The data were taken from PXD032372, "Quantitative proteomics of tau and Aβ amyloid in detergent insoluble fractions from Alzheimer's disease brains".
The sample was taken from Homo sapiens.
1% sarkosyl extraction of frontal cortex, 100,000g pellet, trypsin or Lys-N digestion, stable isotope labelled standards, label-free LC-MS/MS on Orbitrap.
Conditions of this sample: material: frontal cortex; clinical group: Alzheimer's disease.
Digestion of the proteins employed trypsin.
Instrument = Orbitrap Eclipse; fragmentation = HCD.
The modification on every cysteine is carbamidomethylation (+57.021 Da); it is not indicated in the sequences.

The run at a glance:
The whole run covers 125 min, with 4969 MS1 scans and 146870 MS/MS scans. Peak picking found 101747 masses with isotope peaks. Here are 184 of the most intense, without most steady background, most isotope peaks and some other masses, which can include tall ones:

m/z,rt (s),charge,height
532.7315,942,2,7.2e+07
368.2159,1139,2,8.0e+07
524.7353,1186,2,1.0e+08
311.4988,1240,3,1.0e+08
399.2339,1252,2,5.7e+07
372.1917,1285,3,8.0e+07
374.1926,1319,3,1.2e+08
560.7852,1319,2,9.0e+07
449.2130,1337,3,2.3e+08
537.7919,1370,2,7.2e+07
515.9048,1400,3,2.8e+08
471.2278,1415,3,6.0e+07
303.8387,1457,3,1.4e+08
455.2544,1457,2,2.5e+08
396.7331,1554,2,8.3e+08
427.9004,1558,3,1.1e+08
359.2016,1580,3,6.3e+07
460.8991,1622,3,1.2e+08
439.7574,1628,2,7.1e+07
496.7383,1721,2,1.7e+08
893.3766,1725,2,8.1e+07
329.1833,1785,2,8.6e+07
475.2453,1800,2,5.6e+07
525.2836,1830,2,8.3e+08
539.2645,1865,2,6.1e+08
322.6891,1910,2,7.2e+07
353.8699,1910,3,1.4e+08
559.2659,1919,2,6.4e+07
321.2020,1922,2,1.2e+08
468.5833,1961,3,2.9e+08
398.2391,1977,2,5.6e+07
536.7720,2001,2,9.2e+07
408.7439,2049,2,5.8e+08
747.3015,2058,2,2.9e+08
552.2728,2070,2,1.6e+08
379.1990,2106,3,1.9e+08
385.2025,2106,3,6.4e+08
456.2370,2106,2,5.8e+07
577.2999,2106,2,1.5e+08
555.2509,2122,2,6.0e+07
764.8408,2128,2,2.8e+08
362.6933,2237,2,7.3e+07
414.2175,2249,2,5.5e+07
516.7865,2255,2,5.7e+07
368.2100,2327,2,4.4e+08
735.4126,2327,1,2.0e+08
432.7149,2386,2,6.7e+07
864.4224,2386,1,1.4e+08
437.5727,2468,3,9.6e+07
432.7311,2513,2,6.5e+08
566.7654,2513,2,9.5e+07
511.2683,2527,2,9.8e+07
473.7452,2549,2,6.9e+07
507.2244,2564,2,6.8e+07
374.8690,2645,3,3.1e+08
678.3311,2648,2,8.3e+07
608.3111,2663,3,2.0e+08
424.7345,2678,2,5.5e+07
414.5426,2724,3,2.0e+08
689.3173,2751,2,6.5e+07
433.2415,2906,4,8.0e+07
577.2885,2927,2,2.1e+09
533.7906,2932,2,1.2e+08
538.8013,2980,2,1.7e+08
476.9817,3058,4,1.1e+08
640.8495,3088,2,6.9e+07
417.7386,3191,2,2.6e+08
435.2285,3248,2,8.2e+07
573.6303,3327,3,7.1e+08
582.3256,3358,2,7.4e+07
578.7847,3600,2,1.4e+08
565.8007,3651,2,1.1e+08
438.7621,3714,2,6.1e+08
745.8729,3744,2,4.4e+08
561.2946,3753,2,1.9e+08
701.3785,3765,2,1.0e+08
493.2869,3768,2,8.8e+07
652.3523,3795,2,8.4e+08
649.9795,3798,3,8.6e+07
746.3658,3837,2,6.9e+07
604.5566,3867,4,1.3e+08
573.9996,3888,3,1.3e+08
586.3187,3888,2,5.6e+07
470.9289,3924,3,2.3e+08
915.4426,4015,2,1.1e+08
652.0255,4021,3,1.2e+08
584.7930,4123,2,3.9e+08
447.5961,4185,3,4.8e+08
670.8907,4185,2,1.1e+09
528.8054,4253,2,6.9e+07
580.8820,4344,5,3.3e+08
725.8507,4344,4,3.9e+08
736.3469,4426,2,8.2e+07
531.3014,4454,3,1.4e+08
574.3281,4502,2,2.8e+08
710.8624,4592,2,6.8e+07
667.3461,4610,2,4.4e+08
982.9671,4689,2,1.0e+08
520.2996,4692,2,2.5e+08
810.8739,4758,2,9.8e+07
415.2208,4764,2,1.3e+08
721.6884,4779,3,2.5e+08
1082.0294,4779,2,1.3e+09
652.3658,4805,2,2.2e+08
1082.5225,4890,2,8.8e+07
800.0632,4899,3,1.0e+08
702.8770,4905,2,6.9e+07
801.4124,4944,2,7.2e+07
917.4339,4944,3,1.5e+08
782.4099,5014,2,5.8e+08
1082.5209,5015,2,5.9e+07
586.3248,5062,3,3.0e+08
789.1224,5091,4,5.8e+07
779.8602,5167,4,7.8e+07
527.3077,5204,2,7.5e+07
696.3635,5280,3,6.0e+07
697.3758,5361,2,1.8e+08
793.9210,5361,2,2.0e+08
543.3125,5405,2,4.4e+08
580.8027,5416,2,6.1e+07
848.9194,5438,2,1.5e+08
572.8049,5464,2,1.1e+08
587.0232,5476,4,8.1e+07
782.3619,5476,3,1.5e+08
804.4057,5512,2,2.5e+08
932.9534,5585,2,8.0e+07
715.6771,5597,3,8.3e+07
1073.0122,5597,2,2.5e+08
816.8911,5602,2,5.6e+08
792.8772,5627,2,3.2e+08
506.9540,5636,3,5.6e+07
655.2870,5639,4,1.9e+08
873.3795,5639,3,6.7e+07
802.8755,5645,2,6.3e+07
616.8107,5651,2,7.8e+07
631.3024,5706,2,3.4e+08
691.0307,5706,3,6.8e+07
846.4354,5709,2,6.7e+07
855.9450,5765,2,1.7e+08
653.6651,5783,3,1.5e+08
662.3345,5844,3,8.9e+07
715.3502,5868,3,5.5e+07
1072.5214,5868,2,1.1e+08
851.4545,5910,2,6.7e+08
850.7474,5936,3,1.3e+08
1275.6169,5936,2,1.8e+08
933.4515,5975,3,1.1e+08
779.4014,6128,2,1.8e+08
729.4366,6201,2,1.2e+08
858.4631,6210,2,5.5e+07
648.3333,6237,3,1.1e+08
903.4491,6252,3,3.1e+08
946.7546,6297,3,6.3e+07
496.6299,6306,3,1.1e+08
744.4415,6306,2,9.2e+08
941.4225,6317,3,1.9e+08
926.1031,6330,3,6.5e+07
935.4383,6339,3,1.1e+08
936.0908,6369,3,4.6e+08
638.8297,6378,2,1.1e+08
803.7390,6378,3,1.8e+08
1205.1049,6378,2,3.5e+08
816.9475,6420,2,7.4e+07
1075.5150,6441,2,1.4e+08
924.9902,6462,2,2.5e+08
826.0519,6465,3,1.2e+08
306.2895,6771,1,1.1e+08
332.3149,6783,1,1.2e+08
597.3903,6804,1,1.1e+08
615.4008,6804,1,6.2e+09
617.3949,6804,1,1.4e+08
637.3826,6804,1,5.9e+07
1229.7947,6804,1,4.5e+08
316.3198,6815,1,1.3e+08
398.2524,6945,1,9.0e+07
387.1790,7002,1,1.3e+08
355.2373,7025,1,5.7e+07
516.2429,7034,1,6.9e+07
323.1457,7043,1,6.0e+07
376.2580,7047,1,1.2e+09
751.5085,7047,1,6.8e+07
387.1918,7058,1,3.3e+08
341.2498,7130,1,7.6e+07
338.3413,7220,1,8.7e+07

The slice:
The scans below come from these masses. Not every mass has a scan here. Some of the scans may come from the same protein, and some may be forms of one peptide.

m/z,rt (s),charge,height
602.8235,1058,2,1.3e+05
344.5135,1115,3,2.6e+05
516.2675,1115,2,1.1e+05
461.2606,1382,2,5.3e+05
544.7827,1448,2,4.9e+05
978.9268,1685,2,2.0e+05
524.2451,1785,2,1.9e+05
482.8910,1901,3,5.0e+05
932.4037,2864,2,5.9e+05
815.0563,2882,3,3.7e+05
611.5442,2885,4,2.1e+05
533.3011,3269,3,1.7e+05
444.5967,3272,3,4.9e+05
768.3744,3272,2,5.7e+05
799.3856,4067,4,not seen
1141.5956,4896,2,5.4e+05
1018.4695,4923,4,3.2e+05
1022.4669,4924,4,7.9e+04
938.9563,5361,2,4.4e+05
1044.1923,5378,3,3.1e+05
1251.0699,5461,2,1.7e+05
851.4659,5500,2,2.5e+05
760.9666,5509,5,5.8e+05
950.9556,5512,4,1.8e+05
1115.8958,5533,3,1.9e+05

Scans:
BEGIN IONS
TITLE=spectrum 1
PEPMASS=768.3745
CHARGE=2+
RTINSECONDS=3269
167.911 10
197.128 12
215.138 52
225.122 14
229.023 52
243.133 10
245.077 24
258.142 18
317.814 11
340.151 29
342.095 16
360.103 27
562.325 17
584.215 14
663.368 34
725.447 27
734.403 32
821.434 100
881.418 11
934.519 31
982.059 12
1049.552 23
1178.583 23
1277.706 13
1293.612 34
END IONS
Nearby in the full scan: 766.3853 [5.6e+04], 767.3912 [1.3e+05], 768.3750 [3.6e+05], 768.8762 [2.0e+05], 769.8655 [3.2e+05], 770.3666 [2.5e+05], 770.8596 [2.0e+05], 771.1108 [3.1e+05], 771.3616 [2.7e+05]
Top candidate: ELDEDISATSSIQK, 99%
Assigned peaks: 215.138 a2, 225.122 b2-H2O, 243.133 b2, 245.077 int DE, 258.142 y2-NH3, 340.151 b3-H2O, 342.095 int DED-H2O, 360.103 int DED, 562.325 y5, 584.215 b5-H2O, 663.368 y6, 734.403 y7, 821.434 y8, 934.519 y9, 1049.552 y10, 1178.583 y11, 1293.612 y12

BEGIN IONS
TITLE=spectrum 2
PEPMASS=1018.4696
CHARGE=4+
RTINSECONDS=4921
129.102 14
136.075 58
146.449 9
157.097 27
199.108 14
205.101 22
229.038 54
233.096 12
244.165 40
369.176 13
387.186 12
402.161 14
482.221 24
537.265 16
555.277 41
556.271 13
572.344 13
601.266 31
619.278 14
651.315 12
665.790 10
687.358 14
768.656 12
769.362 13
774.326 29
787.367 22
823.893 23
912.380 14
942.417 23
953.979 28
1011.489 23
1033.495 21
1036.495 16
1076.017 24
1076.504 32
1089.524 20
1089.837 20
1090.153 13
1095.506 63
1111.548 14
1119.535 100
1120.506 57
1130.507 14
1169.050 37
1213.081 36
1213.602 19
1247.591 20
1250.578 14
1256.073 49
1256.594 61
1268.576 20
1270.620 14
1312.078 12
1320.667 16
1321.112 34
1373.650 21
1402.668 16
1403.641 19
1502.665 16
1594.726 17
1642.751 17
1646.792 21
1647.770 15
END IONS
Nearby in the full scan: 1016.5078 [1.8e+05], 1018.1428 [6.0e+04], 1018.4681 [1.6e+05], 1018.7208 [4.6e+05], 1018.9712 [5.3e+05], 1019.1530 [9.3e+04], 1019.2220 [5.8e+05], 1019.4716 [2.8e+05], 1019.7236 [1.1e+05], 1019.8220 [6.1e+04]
Top candidate: TMPTSTPAPPSAEYESSVSEDFLSSVDEENKADEAKPK, 90%
Assigned peaks: 129.102 y1-H2O, 136.075 Y immonium, 199.108 int PT, 205.101 a2, 233.096 b2, 244.165 y2, 387.186 int PTST, 482.221 int PPSAE, 555.277 int PTSTPA, 572.344 y5, 601.266 b6-H2O, 619.278 b6, 687.358 y6, 769.362 b8-H2O, 787.367 b8, 823.893 y15²⁺, 953.979 y17²⁺, 1011.489 y18²⁺, 1076.017 y19²⁺, 1095.506 y30³⁺, 1119.535 y20²⁺, 1169.050 y21²⁺, 1247.591 y23-NH3²⁺, 1250.578 b13-H2O, 1256.073 y23²⁺, 1268.576 b13, 1312.078 y24-NH3²⁺, 1373.650 y12, 1642.751 y30²⁺, 1646.792 y15

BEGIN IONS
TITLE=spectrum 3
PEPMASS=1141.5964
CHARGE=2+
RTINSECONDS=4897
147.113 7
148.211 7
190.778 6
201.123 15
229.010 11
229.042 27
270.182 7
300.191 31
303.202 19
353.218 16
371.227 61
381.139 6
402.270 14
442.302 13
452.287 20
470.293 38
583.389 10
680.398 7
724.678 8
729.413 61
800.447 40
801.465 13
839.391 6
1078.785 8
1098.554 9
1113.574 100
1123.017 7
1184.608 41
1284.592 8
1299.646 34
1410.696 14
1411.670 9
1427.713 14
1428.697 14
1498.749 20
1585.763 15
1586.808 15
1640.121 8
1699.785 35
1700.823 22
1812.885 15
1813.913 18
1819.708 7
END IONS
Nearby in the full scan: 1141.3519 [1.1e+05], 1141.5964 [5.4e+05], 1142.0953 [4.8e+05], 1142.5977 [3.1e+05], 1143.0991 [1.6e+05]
Top candidate: SLVAVINSAQDAPSEAPTEVGVK, 99%
Assigned peaks: 147.113 y1, 201.123 b2, 270.182 int VAV, 300.191 b3, 303.202 y3, 353.218 b4-H2O, 371.227 b4, 402.270 y4, 442.302 a5, 452.287 b5-H2O, 470.293 b5, 583.389 b6, 680.398 b7-NH3, 729.413 y7, 800.447 y8, 1113.574 y11, 1184.608 y12, 1299.646 y13, 1427.713 y14, 1498.749 y15, 1585.763 y16, 1699.785 y17, 1812.885 y18

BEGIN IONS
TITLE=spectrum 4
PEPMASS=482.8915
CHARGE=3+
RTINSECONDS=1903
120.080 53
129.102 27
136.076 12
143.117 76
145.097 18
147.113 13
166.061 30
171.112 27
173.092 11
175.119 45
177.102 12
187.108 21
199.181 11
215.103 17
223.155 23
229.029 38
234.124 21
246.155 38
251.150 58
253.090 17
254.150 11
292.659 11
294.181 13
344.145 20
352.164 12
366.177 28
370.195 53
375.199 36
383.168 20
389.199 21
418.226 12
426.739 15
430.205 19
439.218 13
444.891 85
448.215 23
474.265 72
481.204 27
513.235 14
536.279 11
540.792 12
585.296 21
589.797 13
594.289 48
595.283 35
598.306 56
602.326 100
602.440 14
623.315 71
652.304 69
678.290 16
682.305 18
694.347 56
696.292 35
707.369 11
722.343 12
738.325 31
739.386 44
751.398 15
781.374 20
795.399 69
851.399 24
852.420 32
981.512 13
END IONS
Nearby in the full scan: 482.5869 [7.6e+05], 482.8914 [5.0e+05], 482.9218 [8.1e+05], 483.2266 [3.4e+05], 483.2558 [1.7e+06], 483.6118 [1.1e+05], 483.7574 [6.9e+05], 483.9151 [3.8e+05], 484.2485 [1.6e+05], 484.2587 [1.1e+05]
Top candidate: SHSAPSEVGFSDAR, 99%
Assigned peaks: 120.080 F immonium, 175.119 y1, 246.155 y2, 383.168 b4, 430.205 y4-H2O, 448.215 y4, 595.283 y5, 652.304 y6, 678.290 b7-H2O, 696.292 b7
Looks chimeric with: LHDVELHQVAER [z=3] - 251.150 b2, 366.177 b3, 375.199 y3, 474.265 y4, 594.289 b5, 602.326 y5, 707.369 b6, 739.386 y6, 981.512 y8

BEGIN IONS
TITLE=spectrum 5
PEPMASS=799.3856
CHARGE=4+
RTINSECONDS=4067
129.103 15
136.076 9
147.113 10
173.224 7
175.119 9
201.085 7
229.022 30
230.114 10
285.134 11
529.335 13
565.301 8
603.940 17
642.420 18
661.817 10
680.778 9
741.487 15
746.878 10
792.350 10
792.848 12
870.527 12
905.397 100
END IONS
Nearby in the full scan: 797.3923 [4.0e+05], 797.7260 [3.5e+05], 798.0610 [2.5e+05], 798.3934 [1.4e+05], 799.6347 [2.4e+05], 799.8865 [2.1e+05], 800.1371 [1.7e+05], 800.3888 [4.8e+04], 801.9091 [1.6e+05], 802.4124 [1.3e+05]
Top candidate: KTSLVIVESADNQPETCERLDEDAAFEK, 90%
Assigned peaks: 129.103 y1-H2O, 147.113 y1, 529.335 b5, 565.301 y5, 603.940 y15³⁺, 642.420 b6, 661.817 y11²⁺, 741.487 b7, 792.350 y13²⁺, 792.848 y13²⁺ isotope, 870.527 b8, 905.397 y15²⁺

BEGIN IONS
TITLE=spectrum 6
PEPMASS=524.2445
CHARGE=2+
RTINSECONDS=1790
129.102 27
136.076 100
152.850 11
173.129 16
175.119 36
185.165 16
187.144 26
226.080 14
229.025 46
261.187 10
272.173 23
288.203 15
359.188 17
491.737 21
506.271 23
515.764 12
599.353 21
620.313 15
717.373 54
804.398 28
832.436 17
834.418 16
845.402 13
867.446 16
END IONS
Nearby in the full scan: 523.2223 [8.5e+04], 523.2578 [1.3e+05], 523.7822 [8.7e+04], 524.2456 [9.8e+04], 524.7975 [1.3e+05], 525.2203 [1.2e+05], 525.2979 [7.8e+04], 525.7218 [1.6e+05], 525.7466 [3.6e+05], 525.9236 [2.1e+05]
Top candidate: ENSPNSFPR, 99%
Assigned peaks: 175.119 y1, 226.080 b2-H2O, 272.173 y2, 359.188 y6²⁺, 506.271 y4, 620.313 y5, 717.373 y6, 804.398 y7

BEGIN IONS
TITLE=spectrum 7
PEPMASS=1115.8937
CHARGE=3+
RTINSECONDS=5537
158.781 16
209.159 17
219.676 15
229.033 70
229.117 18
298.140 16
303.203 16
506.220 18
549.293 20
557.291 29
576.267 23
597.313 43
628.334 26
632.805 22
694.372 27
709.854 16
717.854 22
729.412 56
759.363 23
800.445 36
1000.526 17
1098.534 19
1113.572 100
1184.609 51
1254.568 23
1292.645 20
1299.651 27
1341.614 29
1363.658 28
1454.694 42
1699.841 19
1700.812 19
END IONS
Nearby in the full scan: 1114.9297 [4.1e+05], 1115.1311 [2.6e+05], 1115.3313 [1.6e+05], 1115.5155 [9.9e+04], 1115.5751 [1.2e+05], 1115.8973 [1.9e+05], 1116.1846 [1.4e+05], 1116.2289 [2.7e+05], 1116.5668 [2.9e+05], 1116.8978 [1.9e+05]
Compared with scan 3, the neutral mass is about 1063.48 Da heavier. Shared peaks include that scan's y3, y7, y8, y11, y12 and y13. Shifted by that mass: that scan's b3 to 1363.658 (b13 here).
Top candidate: AFNNKGDGPYSLVAVINSAQDAPSEAPTEVGVK, 90%
Assigned peaks: 229.117 int EV, 298.140 int EAP, 303.203 y3, 557.291 y11²⁺, 576.267 b11²⁺, 632.805 b12²⁺, 717.854 b14²⁺, 729.412 y7, 800.445 y8, 1113.572 y11, 1184.609 y12, 1299.651 y13, 1363.658 b13, 1699.841 y17

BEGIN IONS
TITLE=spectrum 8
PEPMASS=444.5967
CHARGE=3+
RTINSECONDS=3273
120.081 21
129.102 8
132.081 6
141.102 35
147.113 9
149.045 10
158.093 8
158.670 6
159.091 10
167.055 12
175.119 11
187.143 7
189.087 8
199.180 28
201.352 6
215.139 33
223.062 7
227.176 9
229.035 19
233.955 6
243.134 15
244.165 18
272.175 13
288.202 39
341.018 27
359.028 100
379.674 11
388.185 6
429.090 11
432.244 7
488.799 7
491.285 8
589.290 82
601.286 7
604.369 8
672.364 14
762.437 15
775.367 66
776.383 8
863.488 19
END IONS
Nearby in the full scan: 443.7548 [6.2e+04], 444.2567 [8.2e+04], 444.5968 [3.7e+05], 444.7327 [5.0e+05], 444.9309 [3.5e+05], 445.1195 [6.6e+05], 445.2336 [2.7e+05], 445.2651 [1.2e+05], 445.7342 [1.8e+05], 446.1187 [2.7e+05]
Top candidate: LLELTGTIDKTK, 90%
Assigned peaks: 129.102 y1-H2O, 147.113 y1, 199.180 a2, 227.176 b2, 432.244 y8²⁺, 491.285 y4, 604.369 y5, 762.437 y7, 863.488 y8

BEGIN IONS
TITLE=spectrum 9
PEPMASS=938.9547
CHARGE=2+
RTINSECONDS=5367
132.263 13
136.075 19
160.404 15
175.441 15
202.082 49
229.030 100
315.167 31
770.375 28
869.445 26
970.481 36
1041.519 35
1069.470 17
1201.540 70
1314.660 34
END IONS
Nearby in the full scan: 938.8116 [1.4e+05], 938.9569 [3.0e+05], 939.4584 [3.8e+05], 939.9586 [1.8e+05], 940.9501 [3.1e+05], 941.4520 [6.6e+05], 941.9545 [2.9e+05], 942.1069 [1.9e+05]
Top candidate: SNIFTICATVSNFSSTK, 99%
Assigned peaks: 202.082 b2, 315.167 b3, 770.375 y7, 869.445 y8, 970.481 y9, 1041.519 y10, 1201.540 y11, 1314.660 y12

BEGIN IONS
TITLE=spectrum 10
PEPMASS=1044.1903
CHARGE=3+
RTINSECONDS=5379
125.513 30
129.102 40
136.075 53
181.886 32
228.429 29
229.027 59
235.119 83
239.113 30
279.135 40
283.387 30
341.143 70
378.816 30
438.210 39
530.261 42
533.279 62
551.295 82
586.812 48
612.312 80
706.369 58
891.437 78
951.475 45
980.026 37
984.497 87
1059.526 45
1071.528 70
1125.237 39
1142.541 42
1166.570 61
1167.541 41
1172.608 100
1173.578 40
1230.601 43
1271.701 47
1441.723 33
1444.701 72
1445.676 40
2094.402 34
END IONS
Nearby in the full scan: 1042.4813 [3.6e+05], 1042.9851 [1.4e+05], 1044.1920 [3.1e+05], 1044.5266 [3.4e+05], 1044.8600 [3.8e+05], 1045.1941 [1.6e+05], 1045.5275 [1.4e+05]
Top candidate: AQHTLPQDPAIVQSSLGSASASPFQPHVPY, 90%
Assigned peaks: 136.075 Y immonium, 235.119 int PH, 239.113 int HT, 279.135 y2, 341.143 int PQD, 438.210 b4, 530.261 b10²⁺, 533.279 b5-H2O, 551.295 b5, 586.812 b11²⁺, 612.312 y5, 706.369 int PFQPHV, 891.437 b8, 984.497 y8, 1059.526 b10, 1071.528 y9, 1172.608 b11, 1444.701 y14

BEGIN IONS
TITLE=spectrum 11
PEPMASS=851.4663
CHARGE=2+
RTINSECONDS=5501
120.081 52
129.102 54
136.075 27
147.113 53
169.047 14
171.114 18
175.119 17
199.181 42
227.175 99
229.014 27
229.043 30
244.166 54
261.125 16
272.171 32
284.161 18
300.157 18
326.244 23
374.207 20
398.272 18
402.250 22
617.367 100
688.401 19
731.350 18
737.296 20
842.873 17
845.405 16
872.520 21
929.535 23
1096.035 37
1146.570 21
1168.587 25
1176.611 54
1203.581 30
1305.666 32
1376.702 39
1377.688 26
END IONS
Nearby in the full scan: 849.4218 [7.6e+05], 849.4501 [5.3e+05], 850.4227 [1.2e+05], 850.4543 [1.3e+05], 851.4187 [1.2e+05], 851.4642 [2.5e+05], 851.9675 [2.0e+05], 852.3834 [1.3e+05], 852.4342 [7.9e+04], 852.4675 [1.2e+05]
Top candidate: LLVAESCGALAPYLPK, 99%
Assigned peaks: 129.102 y1-H2O, 136.075 Y immonium, 147.113 y1, 171.114 int VA, 199.181 a2, 227.175 b2, 244.166 y2, 261.125 int PY, 300.157 int VAE, 326.244 b3, 374.207 int PYL, 617.367 y5, 688.401 y6, 872.520 y8, 929.535 y9, 1176.611 y11, 1305.666 y12, 1376.702 y13

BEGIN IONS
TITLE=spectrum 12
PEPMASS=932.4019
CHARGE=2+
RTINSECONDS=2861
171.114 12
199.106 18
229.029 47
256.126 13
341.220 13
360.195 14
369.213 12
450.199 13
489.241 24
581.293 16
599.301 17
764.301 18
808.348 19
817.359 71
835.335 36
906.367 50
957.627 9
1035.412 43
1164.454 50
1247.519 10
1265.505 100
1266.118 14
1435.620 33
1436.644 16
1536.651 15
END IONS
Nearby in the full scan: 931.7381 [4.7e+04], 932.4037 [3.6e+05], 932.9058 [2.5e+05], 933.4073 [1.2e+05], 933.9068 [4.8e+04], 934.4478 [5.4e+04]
Top candidate: ETPTGLTEEAACDEGQR, 99%
Assigned peaks: 171.114 int GL, 199.106 int TP, 256.126 int PTG, 360.195 y3, 369.213 int PTGL, 489.241 y4, 581.293 b6-H2O, 599.301 b6, 764.301 y6, 808.348 y15-H2O²⁺, 817.359 y15²⁺, 835.335 y7, 906.367 y8, 1035.412 y9, 1164.454 y10, 1265.505 y11, 1435.620 y13, 1536.651 y14

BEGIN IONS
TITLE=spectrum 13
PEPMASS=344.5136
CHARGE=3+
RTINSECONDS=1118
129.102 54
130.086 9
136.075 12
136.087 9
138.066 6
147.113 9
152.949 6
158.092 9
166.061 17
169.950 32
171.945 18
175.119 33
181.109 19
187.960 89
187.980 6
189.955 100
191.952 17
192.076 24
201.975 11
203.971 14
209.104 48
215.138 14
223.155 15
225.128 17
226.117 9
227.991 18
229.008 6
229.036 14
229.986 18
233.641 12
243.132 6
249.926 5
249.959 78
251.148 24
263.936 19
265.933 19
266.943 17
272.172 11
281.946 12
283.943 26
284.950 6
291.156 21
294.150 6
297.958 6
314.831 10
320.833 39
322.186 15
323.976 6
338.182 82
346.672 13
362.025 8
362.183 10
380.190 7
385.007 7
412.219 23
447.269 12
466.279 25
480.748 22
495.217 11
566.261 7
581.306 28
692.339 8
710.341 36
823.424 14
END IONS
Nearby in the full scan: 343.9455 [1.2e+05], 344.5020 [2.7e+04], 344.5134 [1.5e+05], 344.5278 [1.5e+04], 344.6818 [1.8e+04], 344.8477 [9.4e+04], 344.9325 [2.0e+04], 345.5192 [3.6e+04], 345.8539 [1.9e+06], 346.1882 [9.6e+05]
Top candidate: AHLEDKYR, 99%
Assigned peaks: 136.075 Y immonium, 158.092 y1-NH3, 175.119 y1, 181.109 a2, 209.104 b2, 225.128 y3-NH3²⁺, 226.117 b4²⁺, 233.641 y3²⁺, 291.156 y4²⁺, 320.833 y7³⁺, 322.186 b3, 338.182 y2, 346.672 y5-H2O²⁺, 362.183 int HLE-H2O, 380.190 int HLE, 412.219 y6²⁺, 466.279 y3, 480.748 y7²⁺, 495.217 int HLED, 566.261 b5, 581.306 y4, 692.339 y5-H2O, 710.341 y5, 823.424 y6

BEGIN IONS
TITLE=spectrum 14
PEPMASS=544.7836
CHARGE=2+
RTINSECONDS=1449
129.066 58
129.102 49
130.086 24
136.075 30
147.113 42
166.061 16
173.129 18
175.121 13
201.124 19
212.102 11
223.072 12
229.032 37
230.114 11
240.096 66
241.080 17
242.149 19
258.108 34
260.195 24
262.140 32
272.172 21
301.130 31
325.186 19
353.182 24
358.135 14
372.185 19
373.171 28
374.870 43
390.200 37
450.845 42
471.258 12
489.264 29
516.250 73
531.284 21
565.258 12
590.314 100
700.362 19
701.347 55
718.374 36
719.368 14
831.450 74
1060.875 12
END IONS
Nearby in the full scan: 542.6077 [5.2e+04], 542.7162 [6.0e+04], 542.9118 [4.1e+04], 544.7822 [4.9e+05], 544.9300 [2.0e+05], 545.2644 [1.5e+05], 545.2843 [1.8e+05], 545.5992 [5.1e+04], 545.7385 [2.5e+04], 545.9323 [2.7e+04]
Top candidate: EQLQTVQDK, 99%
Assigned peaks: 129.102 y1-H2O, 130.086 y1-NH3, 147.113 y1, 173.129 int TV-CO, 201.124 int TV, 230.114 a2, 240.096 b2-H2O, 241.080 b2-NH3, 242.149 int QL, 258.108 b2, 262.140 y2, 353.182 b3-H2O, 372.185 y3-H2O, 373.171 y3-NH3, 390.200 y3, 471.258 y4-H2O, 489.264 y4, 590.314 y5, 700.362 y6-H2O, 701.347 y6-NH3, 718.374 y6, 831.450 y7

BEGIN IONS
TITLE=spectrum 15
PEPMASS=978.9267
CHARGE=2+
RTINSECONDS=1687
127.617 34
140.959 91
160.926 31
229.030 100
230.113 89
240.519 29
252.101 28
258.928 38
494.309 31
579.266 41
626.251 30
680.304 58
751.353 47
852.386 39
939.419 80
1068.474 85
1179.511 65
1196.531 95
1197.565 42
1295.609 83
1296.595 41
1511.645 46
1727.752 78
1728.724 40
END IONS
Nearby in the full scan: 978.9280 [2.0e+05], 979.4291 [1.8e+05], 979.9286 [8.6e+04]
Top candidate: TQTDSEVQESTATSDETK, 99%
Assigned peaks: 230.113 b2, 579.266 y5, 680.304 y6, 751.353 y7, 852.386 y8, 939.419 y9, 1068.474 y10, 1179.511 y11-NH3, 1196.531 y11, 1295.609 y12, 1511.645 y14, 1727.752 y16

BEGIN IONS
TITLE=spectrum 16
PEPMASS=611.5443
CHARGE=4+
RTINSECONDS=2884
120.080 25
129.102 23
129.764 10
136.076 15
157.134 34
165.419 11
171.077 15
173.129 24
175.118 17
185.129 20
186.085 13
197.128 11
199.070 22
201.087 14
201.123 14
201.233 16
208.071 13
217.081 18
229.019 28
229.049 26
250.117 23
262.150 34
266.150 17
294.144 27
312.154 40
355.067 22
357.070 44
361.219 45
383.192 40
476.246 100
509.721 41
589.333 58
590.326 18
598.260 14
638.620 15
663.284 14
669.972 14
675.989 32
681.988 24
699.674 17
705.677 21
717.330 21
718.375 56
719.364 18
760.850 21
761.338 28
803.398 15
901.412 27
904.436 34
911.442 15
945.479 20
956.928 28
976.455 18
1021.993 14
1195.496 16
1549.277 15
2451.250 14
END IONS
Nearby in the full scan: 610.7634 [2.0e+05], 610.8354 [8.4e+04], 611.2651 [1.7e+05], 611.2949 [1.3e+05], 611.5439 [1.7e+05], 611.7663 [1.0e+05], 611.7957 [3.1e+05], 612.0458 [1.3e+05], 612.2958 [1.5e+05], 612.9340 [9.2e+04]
Top candidate: ESLALQGTHEKDTEGEELDVSR, 90%
Assigned peaks: 175.118 y1, 199.070 b2-H2O, 217.081 b2, 262.150 y2, 312.154 b3-H2O, 361.219 y3, 383.192 b4-H2O, 476.246 y4, 589.333 y5, 718.375 y6, 901.412 y16²⁺, 904.436 y8, 956.928 y17-NH3²⁺, 1021.993 y18²⁺

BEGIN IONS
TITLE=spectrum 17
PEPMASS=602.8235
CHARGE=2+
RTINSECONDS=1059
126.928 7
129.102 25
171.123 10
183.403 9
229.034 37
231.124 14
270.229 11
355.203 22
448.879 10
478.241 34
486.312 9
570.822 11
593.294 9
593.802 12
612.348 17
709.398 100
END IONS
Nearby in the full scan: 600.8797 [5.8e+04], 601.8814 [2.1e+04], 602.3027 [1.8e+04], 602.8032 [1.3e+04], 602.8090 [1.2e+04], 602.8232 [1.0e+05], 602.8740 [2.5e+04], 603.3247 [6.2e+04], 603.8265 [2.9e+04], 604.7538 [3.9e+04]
Top candidate: TEKHPPVSPGR, 60%
Assigned peaks: 355.203 y7²⁺, 478.241 b4-H2O, 593.294 b5, 612.348 y6, 709.398 y7

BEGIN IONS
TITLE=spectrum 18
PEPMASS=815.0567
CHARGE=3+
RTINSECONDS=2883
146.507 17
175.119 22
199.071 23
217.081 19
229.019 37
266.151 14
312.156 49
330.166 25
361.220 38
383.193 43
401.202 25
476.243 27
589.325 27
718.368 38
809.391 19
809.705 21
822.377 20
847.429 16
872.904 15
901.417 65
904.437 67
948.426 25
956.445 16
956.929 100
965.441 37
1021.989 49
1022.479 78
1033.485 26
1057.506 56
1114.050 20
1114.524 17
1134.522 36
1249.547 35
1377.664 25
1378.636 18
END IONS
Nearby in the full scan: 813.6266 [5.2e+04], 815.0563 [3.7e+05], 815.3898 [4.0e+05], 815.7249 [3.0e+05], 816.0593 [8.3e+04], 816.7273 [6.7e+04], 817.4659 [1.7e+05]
The same neutral mass as scan 16, in a different charge state and at about the same time. Recurring here: scan 16's y1, y3, y4, y5, y6, y8, y16²⁺ and y18²⁺.
Top candidate: ESLALQGTHEKDTEGEELDVSR, 99%
Assigned peaks: 175.119 y1, 199.071 b2-H2O, 217.081 b2, 312.156 b3-H2O, 330.166 b3, 361.220 y3, 383.193 b4-H2O, 401.202 b4, 476.243 y4, 589.325 y5, 718.368 y6, 809.391 precursor-NH3³⁺, 822.377 y14²⁺, 847.429 y7, 872.904 y15²⁺, 901.417 y16²⁺, 904.437 y8, 956.445 y17-H2O²⁺, 956.929 y17-NH3²⁺, 965.441 y17²⁺, 1021.989 y18²⁺, 1033.485 y9, 1057.506 y19²⁺, 1114.050 y20²⁺, 1134.522 y10, 1249.547 y11, 1377.664 y12

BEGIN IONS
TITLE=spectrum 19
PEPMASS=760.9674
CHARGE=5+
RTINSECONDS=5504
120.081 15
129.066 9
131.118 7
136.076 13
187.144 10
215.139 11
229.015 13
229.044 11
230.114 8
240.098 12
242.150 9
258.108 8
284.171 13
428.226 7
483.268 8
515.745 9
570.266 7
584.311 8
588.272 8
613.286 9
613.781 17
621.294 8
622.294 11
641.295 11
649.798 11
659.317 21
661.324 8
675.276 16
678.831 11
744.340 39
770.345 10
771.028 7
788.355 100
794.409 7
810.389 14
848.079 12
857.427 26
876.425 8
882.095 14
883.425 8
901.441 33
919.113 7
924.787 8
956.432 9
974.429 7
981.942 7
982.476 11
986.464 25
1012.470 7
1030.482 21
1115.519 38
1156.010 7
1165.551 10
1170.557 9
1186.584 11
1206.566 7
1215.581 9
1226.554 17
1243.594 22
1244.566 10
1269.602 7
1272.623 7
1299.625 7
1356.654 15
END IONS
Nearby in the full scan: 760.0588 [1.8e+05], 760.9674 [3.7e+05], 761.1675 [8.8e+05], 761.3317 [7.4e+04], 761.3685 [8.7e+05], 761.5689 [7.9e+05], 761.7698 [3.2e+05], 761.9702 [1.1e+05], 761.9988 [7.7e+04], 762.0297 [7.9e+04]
Top candidate: ISHSYAEIEQTITLDHSEGFSVLQEELCTAQHK, 99%
Assigned peaks: 120.081 F immonium, 136.076 Y immonium, 187.144 int TI-CO, 215.139 int TI, 230.114 int QT, 240.098 int EQ-H2O, 242.150 int LQ, 258.108 int EQ, 284.171 y2, 483.268 y4, 515.745 b9²⁺, 570.266 b5-H2O, 584.311 y5, 588.272 b5, 613.286 y10-H2O²⁺, 613.781 y10-NH3²⁺, 621.294 b11-H2O²⁺, 622.294 y10²⁺, 641.295 b6-H2O, 659.317 b6, 678.831 y11²⁺, 744.340 y6, 770.345 b7-H2O, 788.355 b7, 810.389 y21³⁺, 848.079 y22³⁺, 857.427 y7, 883.425 b8-H2O, 901.441 b8, 986.464 y8, 1012.470 b9-H2O, 1030.482 b9, 1115.519 y9, 1206.566 y21-NH3²⁺, 1226.554 y10-NH3, 1356.654 y11

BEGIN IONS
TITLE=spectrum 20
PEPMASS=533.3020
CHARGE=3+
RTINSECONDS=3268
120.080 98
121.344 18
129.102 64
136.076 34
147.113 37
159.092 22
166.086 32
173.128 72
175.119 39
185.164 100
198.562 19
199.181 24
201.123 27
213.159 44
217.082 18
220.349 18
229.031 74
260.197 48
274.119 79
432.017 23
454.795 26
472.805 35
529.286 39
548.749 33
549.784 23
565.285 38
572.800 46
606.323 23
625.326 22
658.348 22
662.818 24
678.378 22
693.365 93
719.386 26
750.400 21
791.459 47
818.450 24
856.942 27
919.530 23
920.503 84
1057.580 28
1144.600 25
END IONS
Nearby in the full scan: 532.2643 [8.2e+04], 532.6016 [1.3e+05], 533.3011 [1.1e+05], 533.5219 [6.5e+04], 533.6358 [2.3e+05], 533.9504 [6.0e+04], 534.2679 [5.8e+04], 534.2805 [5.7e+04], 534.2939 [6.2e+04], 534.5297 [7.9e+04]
Top candidate: VIAAVSHELITSTTR, 99%
Assigned peaks: 175.119 y1, 185.164 a2, 213.159 b2, 529.286 y9²⁺, 565.285 y5, 572.800 y10²⁺, 678.378 y6, 693.365 y13²⁺, 791.459 y7, 920.503 b9, 1057.580 y9, 1144.600 y10

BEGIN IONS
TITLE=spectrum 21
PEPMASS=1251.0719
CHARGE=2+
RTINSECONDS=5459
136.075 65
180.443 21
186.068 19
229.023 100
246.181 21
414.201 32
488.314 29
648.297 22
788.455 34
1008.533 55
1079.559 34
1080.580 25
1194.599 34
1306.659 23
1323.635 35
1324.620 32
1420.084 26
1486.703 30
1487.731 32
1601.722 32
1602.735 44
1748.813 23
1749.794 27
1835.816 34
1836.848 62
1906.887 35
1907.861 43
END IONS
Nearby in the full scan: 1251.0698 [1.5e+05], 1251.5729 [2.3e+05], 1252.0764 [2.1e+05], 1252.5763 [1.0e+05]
Top candidate: SLSSGYASFDYEDAGYQTAELVK, 99%
Assigned peaks: 136.075 Y immonium, 246.181 y2, 414.201 b5-H2O, 488.314 y4, 648.297 b7-H2O, 788.455 y7, 1008.533 y9, 1079.559 y10, 1194.599 y11, 1323.635 y12, 1486.703 y13, 1601.722 y14, 1602.735 y14 isotope, 1748.813 y15, 1835.816 y16, 1906.887 y17

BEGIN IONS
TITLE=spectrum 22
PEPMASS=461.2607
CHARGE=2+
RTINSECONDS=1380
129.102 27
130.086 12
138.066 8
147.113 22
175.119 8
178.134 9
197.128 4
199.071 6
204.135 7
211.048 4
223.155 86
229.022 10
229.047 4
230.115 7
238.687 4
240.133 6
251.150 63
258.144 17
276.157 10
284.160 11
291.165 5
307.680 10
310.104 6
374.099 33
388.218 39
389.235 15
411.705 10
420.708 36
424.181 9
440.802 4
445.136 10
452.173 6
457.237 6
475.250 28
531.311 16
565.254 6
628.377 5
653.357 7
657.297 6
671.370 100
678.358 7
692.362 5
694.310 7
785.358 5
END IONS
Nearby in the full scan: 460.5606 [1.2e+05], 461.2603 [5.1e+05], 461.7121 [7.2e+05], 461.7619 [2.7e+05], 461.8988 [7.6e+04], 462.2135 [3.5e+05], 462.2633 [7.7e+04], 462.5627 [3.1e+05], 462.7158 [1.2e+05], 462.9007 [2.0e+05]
Top candidate: HLPVSPSGK, 99%
Assigned peaks: 129.102 y1-H2O, 130.086 y1-NH3, 147.113 y1, 197.128 int PV, 204.135 y2, 223.155 a2, 251.150 b2, 284.160 int PVS, 291.165 y3, 388.218 y4, 457.237 y5-H2O, 475.250 y5, 653.357 y7-H2O, 671.370 y7

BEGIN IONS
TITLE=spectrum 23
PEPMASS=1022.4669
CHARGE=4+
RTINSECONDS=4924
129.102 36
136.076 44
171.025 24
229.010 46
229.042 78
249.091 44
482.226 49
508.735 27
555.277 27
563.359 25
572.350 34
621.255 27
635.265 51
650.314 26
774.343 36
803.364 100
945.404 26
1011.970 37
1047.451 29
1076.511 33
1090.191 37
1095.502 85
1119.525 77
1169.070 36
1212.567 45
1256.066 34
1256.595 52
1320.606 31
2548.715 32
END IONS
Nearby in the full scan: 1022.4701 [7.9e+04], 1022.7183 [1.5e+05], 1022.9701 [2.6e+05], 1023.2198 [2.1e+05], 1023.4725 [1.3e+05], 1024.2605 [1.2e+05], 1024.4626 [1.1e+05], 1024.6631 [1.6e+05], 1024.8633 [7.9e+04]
Against scan 2, this peptide measures about 15.99 Da heavier. Recurring here: scan 2's y5, y20²⁺, y21²⁺, y23²⁺ and y30³⁺. Shifted by that mass: scan 2's b2 to 249.091, b6 to 635.265, b8 to 803.364.
Top candidate: TM(+15.99)PTSTPAPPSAEYESSVSEDFLSSVDEENKADEAKPK, 60%
Assigned peaks: 129.102 y1-H2O, 136.076 Y immonium, 249.091 b2, 482.226 int PPSAE, 555.277 int PTSTPA, 572.350 y5, 635.265 b6, 803.364 b8, 1095.502 y30³⁺, 1119.525 y20²⁺, 1169.070 y21²⁺, 1212.567 y22²⁺, 1256.066 y23²⁺, 1320.606 y24²⁺

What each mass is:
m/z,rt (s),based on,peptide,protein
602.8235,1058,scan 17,TEKHPPVSPGR (uncertain),"ANK2, if the peptide is right"
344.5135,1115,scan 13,AHLEDKYR,DMD
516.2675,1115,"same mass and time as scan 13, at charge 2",AHLEDKYR,DMD
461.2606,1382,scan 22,HLPVSPSGK,ANK2
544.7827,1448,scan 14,EQLQTVQDK,ANK2
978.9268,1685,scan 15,TQTDSEVQESTATSDETK,ANK2
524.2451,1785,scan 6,ENSPNSFPR,RELCH
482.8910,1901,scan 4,SHSAPSEVGFSDAR,LUZP1
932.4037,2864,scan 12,ETPTGLTEEAACDEGQR,ANK2
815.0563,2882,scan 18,ESLALQGTHEKDTEGEELDVSR,ANK2
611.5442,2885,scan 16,ESLALQGTHEKDTEGEELDVSR,ANK2
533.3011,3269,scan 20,VIAAVSHELITSTTR,HTT
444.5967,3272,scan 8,LLELTGTIDKTK,GUF1
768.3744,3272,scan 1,ELDEDISATSSIQK,ANK2
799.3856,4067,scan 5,KTSLVIVESADNQPETCERLDEDAAFEK,ANK2
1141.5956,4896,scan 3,SLVAVINSAQDAPSEAPTEVGVK,CNTN1
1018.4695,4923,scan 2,TMPTSTPAPPSAEYESSVSEDFLSSVDEENKADEAKPK,ANK2
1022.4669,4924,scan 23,TM(+15.99)PTSTPAPPSAEYESSVSEDFLSSVDEENKADEAKPK (uncertain),"ANK2, if the peptide is right"
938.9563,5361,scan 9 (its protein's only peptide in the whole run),SNIFTICATVSNFSSTK,AGAP3 (rests on one peptide)
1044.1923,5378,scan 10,AQHTLPQDPAIVQSSLGSASASPFQPHVPY,LSM14B
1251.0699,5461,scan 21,SLSSGYASFDYEDAGYQTAELVK,GUF1
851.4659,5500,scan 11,LLVAESCGALAPYLPK,RELCH
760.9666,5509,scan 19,ISHSYAEIEQTITLDHSEGFSVLQEELCTAQHK,ANK2
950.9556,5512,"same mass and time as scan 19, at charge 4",ISHSYAEIEQTITLDHSEGFSVLQEELCTAQHK,ANK2
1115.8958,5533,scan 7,AFNNKGDGPYSLVAVINSAQDAPSEAPTEVGVK,CNTN1

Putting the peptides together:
- Scans 1, 2, 5, 12, 14, 15, 16, 18, 19 and 22: 9 peptides of Ankyrin-2 (ANK2, Q01484). These scans cover residues 1653-1661, 1960-1968, 2338-2354, 2363-2380, 2810-2831, 2860-2873, 3308-3345, 3660-3692 and 3843-3870 of its 3957 residues. Scans 17 and 23 may belong here too.
- Scans 3 and 7: 2 peptides of Contactin-1 (CNTN1, Q12860). These scans cover residues 786-818 of its 1018 residues.
- Scans 6 and 11: 2 peptides of RAB11-binding protein RELCH (RELCH, Q9P260). These scans cover residues 451-459 and 618-633 of its 1216 residues.
- Scans 8 and 21: 2 peptides of Translation factor GUF1, mitochondrial (GUF1, Q8N442). These scans cover residues 88-99 and 531-553 of its 669 residues.